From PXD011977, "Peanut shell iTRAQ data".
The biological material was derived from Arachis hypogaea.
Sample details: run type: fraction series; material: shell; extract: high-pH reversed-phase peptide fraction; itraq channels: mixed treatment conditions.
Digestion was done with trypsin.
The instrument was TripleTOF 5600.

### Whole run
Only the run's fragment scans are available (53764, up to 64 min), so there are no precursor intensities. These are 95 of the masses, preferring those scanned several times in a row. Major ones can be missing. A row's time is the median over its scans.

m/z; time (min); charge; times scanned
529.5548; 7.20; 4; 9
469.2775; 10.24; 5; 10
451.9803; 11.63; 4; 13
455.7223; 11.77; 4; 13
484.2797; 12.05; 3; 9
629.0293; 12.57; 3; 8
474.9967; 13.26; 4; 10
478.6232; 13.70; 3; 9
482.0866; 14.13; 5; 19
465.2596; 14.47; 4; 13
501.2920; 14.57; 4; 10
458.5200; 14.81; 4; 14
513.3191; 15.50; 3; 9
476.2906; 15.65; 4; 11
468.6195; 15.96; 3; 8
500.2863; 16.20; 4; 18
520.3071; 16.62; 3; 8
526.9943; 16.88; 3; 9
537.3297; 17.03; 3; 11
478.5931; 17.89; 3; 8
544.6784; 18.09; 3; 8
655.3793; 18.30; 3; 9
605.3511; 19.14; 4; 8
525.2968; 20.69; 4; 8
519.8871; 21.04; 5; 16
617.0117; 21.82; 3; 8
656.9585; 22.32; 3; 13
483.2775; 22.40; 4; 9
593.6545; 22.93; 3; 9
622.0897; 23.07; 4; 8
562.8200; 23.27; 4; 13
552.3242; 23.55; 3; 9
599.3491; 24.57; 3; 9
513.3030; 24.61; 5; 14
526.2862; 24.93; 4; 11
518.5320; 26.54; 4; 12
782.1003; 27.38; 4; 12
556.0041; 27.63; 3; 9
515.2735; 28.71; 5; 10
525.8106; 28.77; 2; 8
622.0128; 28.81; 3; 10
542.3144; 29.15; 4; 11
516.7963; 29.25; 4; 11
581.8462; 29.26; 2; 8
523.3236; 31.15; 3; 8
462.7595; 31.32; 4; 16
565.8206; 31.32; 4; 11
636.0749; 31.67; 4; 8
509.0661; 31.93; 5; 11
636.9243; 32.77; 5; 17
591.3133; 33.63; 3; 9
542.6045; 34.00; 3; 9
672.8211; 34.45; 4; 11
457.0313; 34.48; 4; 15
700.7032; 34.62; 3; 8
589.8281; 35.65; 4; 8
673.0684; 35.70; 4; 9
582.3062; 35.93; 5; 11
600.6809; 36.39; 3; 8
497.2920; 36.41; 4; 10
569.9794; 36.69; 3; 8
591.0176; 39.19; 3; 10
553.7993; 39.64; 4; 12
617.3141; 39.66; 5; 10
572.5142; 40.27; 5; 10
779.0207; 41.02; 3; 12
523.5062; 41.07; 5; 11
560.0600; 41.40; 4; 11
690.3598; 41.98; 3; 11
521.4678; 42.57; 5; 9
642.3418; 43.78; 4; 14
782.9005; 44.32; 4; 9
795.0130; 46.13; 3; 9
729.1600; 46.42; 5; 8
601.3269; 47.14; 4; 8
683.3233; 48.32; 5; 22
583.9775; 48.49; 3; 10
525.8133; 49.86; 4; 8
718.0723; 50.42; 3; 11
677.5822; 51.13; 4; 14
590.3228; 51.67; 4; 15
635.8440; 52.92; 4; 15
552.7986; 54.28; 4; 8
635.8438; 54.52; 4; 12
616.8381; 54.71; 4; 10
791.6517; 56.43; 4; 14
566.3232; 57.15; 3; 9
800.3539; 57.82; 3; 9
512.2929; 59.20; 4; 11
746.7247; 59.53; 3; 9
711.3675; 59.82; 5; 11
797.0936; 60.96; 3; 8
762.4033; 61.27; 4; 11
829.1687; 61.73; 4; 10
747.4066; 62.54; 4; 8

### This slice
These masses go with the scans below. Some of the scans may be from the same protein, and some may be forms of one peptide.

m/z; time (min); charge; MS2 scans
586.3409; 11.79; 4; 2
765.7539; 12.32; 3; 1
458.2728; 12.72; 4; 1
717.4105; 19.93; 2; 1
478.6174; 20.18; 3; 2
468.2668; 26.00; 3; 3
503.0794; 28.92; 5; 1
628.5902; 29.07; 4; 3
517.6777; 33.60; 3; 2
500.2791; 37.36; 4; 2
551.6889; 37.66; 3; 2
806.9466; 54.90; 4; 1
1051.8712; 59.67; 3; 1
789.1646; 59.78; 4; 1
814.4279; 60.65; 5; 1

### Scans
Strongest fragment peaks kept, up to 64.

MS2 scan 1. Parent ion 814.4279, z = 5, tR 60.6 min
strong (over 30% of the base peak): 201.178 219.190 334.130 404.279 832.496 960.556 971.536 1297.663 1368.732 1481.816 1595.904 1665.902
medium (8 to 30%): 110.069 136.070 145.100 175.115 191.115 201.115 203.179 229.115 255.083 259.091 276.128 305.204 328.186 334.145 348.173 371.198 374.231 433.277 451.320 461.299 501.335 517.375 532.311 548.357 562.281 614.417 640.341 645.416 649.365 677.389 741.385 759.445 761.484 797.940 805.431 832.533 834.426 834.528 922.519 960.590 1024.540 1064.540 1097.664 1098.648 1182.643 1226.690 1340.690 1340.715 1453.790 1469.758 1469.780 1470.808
Peaks accounted for:
175.115  y1 +R
832.496  y7
960.556  y8 +Q
1340.715  y11 +NEH
1469.758  y12 +E
1064.540  y18^2+
1182.643  b5
1297.663  b6 +D
1368.732  b7 +A
1481.816  b8 +L
797.940  b9^2+ +L
1665.902  b10 +A
371.198  y3-NH3
640.341  b6-H2O^2+
1453.790  a8
328.186  int(DLV)
110.069  H immonium
ID: (itraq8)-SENK(itraq8)DDALLAFQIAFDLVENEHQAFLLNVR
Certainty: probable
Source protein: 26S proteasome non-ATPase regulatory subunit 1 homolog (Ahy_B03g062436, A0A444ZUD7)

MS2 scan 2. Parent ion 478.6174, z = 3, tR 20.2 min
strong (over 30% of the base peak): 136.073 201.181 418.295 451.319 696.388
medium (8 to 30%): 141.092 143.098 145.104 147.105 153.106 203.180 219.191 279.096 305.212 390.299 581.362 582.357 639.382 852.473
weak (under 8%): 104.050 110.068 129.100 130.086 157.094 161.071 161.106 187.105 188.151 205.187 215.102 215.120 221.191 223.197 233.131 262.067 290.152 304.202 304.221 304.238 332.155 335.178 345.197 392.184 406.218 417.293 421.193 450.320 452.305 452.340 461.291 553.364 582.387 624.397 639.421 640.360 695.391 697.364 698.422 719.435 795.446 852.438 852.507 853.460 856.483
Peaks accounted for:
451.319  y1 +K(itraq8)
582.357  y2 +M
639.382  y3 +G
853.460  y5 +DV
418.295  b1 +(itraq8)-I
581.362  b2 +Y
696.388  b3 +D
795.446  b4 +V
852.473  b5 +G
390.299  a1
553.364  a2
215.102  int(DV)
279.096  int(YD)
104.050  M immonium
136.073  Y immonium
305.212  tag ion
ID: (itraq8)-IYDVGMK(itraq8)
Certainty: confident
Source protein: Uncharacterized protein (Ahy_B01g051574, A0A445AMG7)

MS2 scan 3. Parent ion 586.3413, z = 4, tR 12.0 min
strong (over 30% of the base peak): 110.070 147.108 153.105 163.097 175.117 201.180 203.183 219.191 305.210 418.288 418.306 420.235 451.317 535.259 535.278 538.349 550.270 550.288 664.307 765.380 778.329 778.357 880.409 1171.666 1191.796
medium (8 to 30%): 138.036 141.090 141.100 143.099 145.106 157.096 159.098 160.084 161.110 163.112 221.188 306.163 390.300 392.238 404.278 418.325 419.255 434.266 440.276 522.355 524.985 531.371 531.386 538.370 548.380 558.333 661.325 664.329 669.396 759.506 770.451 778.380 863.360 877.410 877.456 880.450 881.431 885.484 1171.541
Peaks accounted for:
451.317  y1 +K(itraq8)
538.349  y2 +S
669.396  y3 +M
770.451  y4 +T
885.484  y5 +D
418.306  b1 +(itraq8)-I
531.386  b2 +I
759.506  b4 +LD
1191.796  b5 +K(itraq8)
524.985  b8^3+ +HED
390.300  a1
110.070  H immonium
ID: (itraq8)-IILDK(itraq8)HEDTMSK(itraq8)
Certainty: confident
Source protein: 26S proteasome non-ATPase regulatory subunit 1 homolog (Ahy_B03g062436, A0A444ZUD7)

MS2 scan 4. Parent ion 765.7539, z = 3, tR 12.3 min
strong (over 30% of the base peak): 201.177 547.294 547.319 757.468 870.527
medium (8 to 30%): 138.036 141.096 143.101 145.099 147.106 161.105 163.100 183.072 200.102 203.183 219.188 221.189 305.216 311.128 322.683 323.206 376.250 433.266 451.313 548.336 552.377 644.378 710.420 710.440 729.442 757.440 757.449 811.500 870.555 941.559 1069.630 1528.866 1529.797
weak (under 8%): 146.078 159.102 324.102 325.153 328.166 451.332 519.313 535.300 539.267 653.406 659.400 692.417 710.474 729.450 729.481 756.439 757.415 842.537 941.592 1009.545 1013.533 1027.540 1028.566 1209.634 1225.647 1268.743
Peaks accounted for:
451.313  y1 +K(itraq8)
653.406  y3 +TT
710.440  y4 +G
1027.540  y7 +SET
376.250  b1 +(itraq8)-A
433.266  b2 +G
547.319  b3 +N
644.378  b4 +P
757.449  b5 +L
870.527  b6 +L
941.559  b7 +A
1069.630  b8 +Q
1268.743  b10 +QA
692.417  y4-H2O
1009.545  y7-H2O
1209.634  y9-NH3
519.313  a3
729.450  a5
842.537  a6
ID: (itraq8)-AGNPLLAQQASETGTTK(itraq8)
Certainty: confident
Source protein: Subtilisin-like protease SBT2.6 (Ahy_B01g055042, A0A445AV11)

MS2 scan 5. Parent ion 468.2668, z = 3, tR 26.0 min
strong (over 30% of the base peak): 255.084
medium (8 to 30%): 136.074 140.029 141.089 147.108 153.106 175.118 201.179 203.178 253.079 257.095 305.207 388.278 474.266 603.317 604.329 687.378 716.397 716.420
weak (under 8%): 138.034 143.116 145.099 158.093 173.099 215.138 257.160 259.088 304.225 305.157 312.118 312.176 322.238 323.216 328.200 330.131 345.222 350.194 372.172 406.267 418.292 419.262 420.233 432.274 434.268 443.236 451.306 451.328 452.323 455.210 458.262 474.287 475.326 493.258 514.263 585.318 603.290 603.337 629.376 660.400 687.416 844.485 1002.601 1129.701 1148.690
Peaks accounted for: no assignments
ID: no confident match

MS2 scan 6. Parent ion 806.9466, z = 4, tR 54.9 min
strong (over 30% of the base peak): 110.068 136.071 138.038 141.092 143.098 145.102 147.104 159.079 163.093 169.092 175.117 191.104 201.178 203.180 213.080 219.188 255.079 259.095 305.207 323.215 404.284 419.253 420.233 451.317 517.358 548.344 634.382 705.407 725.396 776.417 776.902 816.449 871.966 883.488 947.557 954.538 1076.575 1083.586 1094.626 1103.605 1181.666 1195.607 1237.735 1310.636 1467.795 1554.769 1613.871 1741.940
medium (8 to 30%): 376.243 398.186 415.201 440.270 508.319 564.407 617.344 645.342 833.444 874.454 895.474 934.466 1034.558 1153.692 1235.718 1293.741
Peaks accounted for: no assignments
ID: unknown

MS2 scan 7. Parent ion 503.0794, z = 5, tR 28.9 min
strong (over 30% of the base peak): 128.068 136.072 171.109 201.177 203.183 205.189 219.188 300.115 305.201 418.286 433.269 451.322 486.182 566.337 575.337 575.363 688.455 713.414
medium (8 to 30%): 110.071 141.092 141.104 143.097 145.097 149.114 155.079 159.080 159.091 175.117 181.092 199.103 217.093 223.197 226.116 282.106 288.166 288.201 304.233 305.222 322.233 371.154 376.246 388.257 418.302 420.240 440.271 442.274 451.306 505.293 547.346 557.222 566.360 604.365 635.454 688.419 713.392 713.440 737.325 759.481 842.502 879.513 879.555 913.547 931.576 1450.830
Peaks accounted for:
451.322  y1 +K(itraq8)
566.337  y2 +D
713.414  y3 +F
433.269  b1 +(itraq8)-Q
575.337  b3 +AA
688.419  b4 +L
759.481  b5 +A
842.502  b6-H2O
913.547  b7-H2O
547.346  a3
282.106  int(PSD-H2O)
300.115  int(PSD)
371.154  int(APSD)
486.182  int(PSDAD)
ID: (itraq8)-QAALATAPSDADAPTIFDK(itraq8)
Certainty: probable
Source protein: HIT domain-containing protein (Ahy_A07g034535, A0A445CC42)

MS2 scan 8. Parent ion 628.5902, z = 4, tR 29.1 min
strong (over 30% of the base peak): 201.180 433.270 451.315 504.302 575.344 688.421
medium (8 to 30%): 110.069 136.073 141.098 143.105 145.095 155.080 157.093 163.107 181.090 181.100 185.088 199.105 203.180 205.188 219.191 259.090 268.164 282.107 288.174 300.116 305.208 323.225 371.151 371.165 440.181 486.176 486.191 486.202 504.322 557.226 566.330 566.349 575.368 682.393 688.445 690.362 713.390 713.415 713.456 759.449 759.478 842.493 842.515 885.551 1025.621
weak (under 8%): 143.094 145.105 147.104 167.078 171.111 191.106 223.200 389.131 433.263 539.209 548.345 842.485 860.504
Same neutral mass as scan 7, in a different charge state and at about the same time. Shared peaks include scan 7's b1, b3, b4, b5, y1, y2 and y3.
Peaks accounted for:
451.315  y1 +K(itraq8)
566.349  y2 +D
713.415  y3 +F
433.270  b1 +(itraq8)-Q
504.302  b2 +A
575.344  b3 +A
688.421  b4 +L
759.478  b5 +A
860.504  b6 +T
548.345  y2-H2O
690.362  y10-NH3^2+
842.493  b6-H2O
171.111  int(PT-CO)
199.105  int(PT)
282.107  int(PSD-H2O)
300.116  int(PSD)
389.131  int(SDAD)
ID: (itraq8)-QAALATAPSDADAPTIFDK(itraq8)
Certainty: confident
Source protein: HIT domain-containing protein (Ahy_A07g034535, A0A445CC42)

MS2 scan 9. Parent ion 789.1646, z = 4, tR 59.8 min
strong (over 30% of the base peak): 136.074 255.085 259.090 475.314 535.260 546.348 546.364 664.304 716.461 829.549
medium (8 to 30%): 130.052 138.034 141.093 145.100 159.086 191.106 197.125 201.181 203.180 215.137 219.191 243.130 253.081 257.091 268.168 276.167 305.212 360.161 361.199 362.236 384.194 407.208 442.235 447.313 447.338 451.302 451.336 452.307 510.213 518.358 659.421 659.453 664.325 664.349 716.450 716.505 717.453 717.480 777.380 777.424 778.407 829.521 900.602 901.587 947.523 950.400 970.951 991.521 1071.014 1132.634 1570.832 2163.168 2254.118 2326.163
Peaks accounted for:
276.167  y2 +TR
407.208  y3 +M
535.260  y4 +Q
664.304  y5 +E
777.380  y6 +I
991.521  y8 +TL
970.951  y16^2+
1071.014  y18^2+ +TV
2254.118  y19 +L
362.236  b1 +(itraq8)-G
475.314  b2 +L
546.348  b3 +A
716.461  b5 +LG
829.549  b6 +I
2163.168  b18
518.358  a3
136.074  Y immonium
305.212  tag ion
ID: (itraq8)-GLALGIALTVYGREEEADTLIEQMTR
Certainty: confident
Source protein: 26S proteasome non-ATPase regulatory subunit 1 homolog (Ahy_B03g062436, A0A444ZUD7)

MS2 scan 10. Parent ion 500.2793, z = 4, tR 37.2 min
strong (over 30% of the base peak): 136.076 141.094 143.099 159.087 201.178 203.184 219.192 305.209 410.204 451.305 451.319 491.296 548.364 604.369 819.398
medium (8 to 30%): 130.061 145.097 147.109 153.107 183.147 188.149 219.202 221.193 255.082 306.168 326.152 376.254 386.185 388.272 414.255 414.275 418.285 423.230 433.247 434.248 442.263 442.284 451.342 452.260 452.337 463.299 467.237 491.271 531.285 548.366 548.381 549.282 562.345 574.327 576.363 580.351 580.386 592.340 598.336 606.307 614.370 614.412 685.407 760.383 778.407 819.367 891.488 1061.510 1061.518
Peaks accounted for:
451.319  y1 +K(itraq8)
580.351  y2 +E
442.263  b1 +(itraq8)-H
819.398  b4 +FDD
410.204  b4^2+
1061.518  b6 +LE
562.345  y2-H2O
414.275  a1
ID: (itraq8)-HFDDLELLMEK(itraq8)
Certainty: probable
Source protein: SWI/SNF complex subunit SWI3A (Ahy_B08g089020, A0A444XWG9)

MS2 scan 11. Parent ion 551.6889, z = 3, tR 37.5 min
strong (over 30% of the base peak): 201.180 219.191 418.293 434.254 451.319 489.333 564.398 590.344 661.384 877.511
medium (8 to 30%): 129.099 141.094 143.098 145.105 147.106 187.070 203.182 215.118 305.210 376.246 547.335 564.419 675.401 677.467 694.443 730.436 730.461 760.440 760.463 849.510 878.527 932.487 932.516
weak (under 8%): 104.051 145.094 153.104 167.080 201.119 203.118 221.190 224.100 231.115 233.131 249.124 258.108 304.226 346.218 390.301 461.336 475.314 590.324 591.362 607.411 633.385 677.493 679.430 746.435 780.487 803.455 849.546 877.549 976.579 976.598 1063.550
Peaks accounted for:
451.319  y1 +K(itraq8)
564.398  y2 +L
677.493  y3 +L
418.293  b1 +(itraq8)-L
489.333  b2 +A
730.436  b5 +PSG
877.511  b6 +F
976.579  b7 +V
390.301  a1
461.336  a2
849.510  a6
ID: (itraq8)-LAPSGFVLLK(itraq8)
Certainty: confident
Source protein: 26S proteasome non-ATPase regulatory subunit 1 homolog (Ahy_B03g062436, A0A444ZUD7)
Looks chimeric with: (itraq8)-EIQAGEMVEFASGVK(itraq8)/4 at m/z 551.55, with b2 547.335, y3 607.411, b3 675.401, y4 694.443, b4 746.435, b5 803.455

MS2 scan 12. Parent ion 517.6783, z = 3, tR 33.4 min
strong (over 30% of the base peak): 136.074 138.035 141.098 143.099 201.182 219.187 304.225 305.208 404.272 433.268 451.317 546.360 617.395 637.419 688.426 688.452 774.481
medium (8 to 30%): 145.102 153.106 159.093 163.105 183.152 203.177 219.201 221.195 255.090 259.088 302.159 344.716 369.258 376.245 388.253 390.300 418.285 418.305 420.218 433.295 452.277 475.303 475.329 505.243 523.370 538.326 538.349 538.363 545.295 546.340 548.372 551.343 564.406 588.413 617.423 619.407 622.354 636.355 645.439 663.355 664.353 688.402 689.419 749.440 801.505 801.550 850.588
Peaks accounted for:
451.317  y1 +K(itraq8)
538.349  y2 +S
637.419  y3 +V
433.268  b1 +(itraq8)-Q
546.360  b2 +L
617.395  b3 +A
688.426  b4 +A
801.505  b5 +L
619.407  y3-H2O
ID: (itraq8)-QLAALLVSK(itraq8)
Certainty: confident
Source protein: 26S proteasome non-ATPase regulatory subunit 1 homolog (Ahy_B03g062436, A0A444ZUD7)

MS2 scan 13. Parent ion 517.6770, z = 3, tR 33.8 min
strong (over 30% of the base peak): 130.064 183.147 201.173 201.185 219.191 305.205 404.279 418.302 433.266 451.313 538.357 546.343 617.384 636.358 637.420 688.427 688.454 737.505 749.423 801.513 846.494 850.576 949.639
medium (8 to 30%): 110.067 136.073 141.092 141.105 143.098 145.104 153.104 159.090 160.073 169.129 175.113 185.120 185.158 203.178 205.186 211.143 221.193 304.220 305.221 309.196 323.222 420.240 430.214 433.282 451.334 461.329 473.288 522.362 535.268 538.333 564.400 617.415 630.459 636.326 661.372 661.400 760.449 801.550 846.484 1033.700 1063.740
Same precursor as scan 12 and at about the same time. Recurring here: scan 12's b1, b3, b4, b5, y1, y2 and y3.
Peaks accounted for:
451.313  y1 +K(itraq8)
538.357  y2 +S
637.420  y3 +V
433.266  b1 +(itraq8)-Q
617.384  b3 +LA
688.427  b4 +A
801.513  b5 +L
ID: (itraq8)-QLAALLVSK(itraq8)
Certainty: confident
Source protein: 26S proteasome non-ATPase regulatory subunit 1 homolog (Ahy_B03g062436, A0A444ZUD7)

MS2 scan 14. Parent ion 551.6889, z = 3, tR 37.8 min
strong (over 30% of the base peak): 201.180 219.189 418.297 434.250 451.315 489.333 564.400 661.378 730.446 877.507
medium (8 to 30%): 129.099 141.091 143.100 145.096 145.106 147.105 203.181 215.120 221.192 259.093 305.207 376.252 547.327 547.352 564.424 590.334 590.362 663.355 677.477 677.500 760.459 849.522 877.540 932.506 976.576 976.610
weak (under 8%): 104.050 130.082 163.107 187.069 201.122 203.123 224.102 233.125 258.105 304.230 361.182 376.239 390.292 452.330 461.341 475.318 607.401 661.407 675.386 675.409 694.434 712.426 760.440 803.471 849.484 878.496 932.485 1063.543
Same precursor as scan 11 and at about the same time. The peaks in common include that scan's b1, b2, b5, b6, b7, y1, y2 and y3.
Peaks accounted for:
451.315  y1 +K(itraq8)
564.400  y2 +L
677.477  y3 +L
418.297  b1 +(itraq8)-L
489.333  b2 +A
730.446  b5 +PSG
877.507  b6 +F
976.576  b7 +V
712.426  b5-H2O
461.341  a2
ID: (itraq8)-LAPSGFVLLK(itraq8)
Certainty: confident
Source protein: 26S proteasome non-ATPase regulatory subunit 1 homolog (Ahy_B03g062436, A0A444ZUD7)

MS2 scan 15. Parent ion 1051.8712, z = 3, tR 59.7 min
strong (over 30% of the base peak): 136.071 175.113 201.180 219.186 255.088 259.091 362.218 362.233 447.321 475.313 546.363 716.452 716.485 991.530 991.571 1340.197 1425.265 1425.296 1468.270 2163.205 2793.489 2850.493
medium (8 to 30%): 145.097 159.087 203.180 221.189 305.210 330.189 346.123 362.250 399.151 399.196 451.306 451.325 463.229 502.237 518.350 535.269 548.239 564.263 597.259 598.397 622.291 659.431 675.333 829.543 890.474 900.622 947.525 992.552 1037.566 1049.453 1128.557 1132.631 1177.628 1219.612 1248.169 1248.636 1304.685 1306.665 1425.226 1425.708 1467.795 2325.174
Same neutral mass as scan 9, in a different charge state and at about the same time. The peaks in common include that scan's b1, b2, b5, b6, y4 and y8.
Peaks accounted for:
535.269  y4
890.474  y7 +LIE
991.530  y8 +T
2325.174  y20
1219.612  y21^2+ +I
1304.685  y23^2+ +LG
1340.197  y24^2+ +A
362.233  b1 +(itraq8)-G
475.313  b2 +L
546.363  b3 +A
659.431  b4 +L
716.452  b5 +G
829.543  b6 +I
447.321  a2
518.350  a3
305.210  tag ion
ID: (itraq8)-GLALGIALTVYGREEEADTLIEQMTR
Certainty: probable
Source protein: 26S proteasome non-ATPase regulatory subunit 1 homolog (Ahy_B03g062436, A0A444ZUD7)

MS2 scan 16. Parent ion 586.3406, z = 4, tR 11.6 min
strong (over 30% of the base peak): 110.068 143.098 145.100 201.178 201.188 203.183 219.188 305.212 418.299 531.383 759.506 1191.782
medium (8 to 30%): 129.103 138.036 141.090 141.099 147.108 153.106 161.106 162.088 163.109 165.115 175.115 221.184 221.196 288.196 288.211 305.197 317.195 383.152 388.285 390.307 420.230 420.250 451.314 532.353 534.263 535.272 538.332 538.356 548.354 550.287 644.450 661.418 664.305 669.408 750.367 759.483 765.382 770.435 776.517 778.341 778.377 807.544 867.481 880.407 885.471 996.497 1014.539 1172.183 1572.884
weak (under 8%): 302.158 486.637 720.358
The same precursor as scan 3 and at about the same time. Shared peaks include scan 3's b1, b2, b5, y1, y2, y4 and y5.
Peaks accounted for:
451.314  y1 +K(itraq8)
538.356  y2 +S
770.435  y4 +TM
885.471  y5 +D
418.299  b1 +(itraq8)-I
531.383  b2 +I
759.483  b4 +LD
1191.782  b5 +K(itraq8)
486.637  b7^3+ +HE
996.497  y6-H2O
390.307  a1
661.418  int(LDK(itraq8))
305.212  tag ion
ID: (itraq8)-IILDK(itraq8)HEDTMSK(itraq8)
Certainty: confident
Source protein: 26S proteasome non-ATPase regulatory subunit 1 homolog (Ahy_B03g062436, A0A444ZUD7)

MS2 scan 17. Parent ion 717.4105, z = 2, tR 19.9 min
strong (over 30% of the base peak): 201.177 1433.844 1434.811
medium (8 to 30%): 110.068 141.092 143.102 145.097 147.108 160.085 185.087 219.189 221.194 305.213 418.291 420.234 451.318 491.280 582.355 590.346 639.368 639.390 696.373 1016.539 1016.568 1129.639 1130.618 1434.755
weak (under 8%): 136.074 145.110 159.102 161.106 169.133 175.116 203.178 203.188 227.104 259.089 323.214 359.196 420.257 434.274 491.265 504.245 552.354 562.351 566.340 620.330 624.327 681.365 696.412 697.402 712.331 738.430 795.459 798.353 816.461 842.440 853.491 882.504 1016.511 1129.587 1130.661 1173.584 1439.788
Same neutral mass as scan 2, at another charge and at about the same time. Shared peaks include scan 2's b1, b4, y1, y2 and y3.
Peaks accounted for:
451.318  y1 +K(itraq8)
582.355  y2 +M
639.390  y3 +G
853.491  y5 +DV
1016.539  y6 +Y
418.291  b1 +(itraq8)-I
795.459  b4 +YDV
136.074  Y immonium
305.213  tag ion
ID: (itraq8)-IYDVGMK(itraq8)
Certainty: probable
Source protein: Uncharacterized protein (Ahy_B01g051574, A0A445AMG7)

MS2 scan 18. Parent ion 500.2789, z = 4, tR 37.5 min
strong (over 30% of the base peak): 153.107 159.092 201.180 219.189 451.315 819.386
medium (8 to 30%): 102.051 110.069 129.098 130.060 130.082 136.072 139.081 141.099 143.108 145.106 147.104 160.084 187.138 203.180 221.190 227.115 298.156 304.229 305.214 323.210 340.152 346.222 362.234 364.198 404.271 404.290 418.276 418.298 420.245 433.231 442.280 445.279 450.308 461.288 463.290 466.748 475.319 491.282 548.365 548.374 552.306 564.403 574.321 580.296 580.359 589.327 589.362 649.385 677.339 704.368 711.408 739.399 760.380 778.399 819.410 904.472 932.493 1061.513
The same precursor as scan 10 and at about the same time. Recurring here: that scan's b4, b6, y1 and y2.
Peaks accounted for:
451.315  y1 +K(itraq8)
580.359  y2 +E
711.408  y3 +M
442.280  b1 +(itraq8)-H
704.368  b3 +FD
819.386  b4 +D
932.493  b5 +L
466.748  b5^2+
1061.513  b6 +E
110.069  H immonium
305.214  tag ion
ID: (itraq8)-HFDDLELLMEK(itraq8)
Certainty: confident
Source protein: SWI/SNF complex subunit SWI3A (Ahy_B08g089020, A0A444XWG9)

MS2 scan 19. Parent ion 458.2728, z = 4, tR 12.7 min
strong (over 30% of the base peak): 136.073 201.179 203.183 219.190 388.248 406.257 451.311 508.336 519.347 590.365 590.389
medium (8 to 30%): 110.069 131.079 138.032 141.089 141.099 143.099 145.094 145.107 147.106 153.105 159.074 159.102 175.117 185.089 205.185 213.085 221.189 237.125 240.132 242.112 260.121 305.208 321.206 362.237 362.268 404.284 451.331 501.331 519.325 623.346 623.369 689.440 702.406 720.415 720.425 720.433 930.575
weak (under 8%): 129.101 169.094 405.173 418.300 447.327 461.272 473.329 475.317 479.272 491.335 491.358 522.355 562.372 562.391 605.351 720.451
Peaks accounted for: no assignments
ID: no peptide assigned

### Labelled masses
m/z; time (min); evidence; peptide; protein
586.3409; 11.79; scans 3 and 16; (itraq8)-IILDK(itraq8)HEDTMSK(itraq8); 26S proteasome non-ATPase regulatory subunit 1 homolog (A0A444ZUD7)
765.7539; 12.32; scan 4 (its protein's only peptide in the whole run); (itraq8)-AGNPLLAQQASETGTTK(itraq8); Subtilisin-like protease SBT2.6 (A0A445AV11) (rests on one peptide)
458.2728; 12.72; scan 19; unknown; -
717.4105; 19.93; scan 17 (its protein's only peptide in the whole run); (itraq8)-IYDVGMK(itraq8); Uncharacterized protein (A0A445AMG7) (rests on one peptide)
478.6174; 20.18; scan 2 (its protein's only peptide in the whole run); (itraq8)-IYDVGMK(itraq8); Uncharacterized protein (A0A445AMG7) (rests on one peptide)
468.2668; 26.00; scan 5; unknown; -
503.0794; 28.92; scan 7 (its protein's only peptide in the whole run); (itraq8)-QAALATAPSDADAPTIFDK(itraq8); HIT domain-containing protein (A0A445CC42) (rests on one peptide)
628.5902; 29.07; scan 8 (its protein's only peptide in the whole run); (itraq8)-QAALATAPSDADAPTIFDK(itraq8); HIT domain-containing protein (A0A445CC42) (rests on one peptide)
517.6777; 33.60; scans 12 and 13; (itraq8)-QLAALLVSK(itraq8); 26S proteasome non-ATPase regulatory subunit 1 homolog (A0A444ZUD7)
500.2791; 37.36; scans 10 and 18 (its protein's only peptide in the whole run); (itraq8)-HFDDLELLMEK(itraq8); SWI/SNF complex subunit SWI3A (A0A444XWG9) (rests on one peptide)
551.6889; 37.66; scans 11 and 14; (itraq8)-LAPSGFVLLK(itraq8); 26S proteasome non-ATPase regulatory subunit 1 homolog (A0A444ZUD7)
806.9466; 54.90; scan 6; unknown; -
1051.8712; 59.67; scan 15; (itraq8)-GLALGIALTVYGREEEADTLIEQMTR; 26S proteasome non-ATPase regulatory subunit 1 homolog (A0A444ZUD7)
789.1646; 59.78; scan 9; (itraq8)-GLALGIALTVYGREEEADTLIEQMTR; 26S proteasome non-ATPase regulatory subunit 1 homolog (A0A444ZUD7)
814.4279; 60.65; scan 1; (itraq8)-SENK(itraq8)DDALLAFQIAFDLVENEHQAFLLNVR; 26S proteasome non-ATPase regulatory subunit 1 homolog (A0A444ZUD7)

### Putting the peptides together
- Scans 1, 3, 9, 11, 12, 13, 14, 15 and 16: 5 peptides of 26S proteasome non-ATPase regulatory subunit 1 homolog (Ahy_B03g062436, A0A444ZUD7). These scans cover residues 89-97, 268-297, 586-611, 755-766 and 965-974 of its 1027 residues.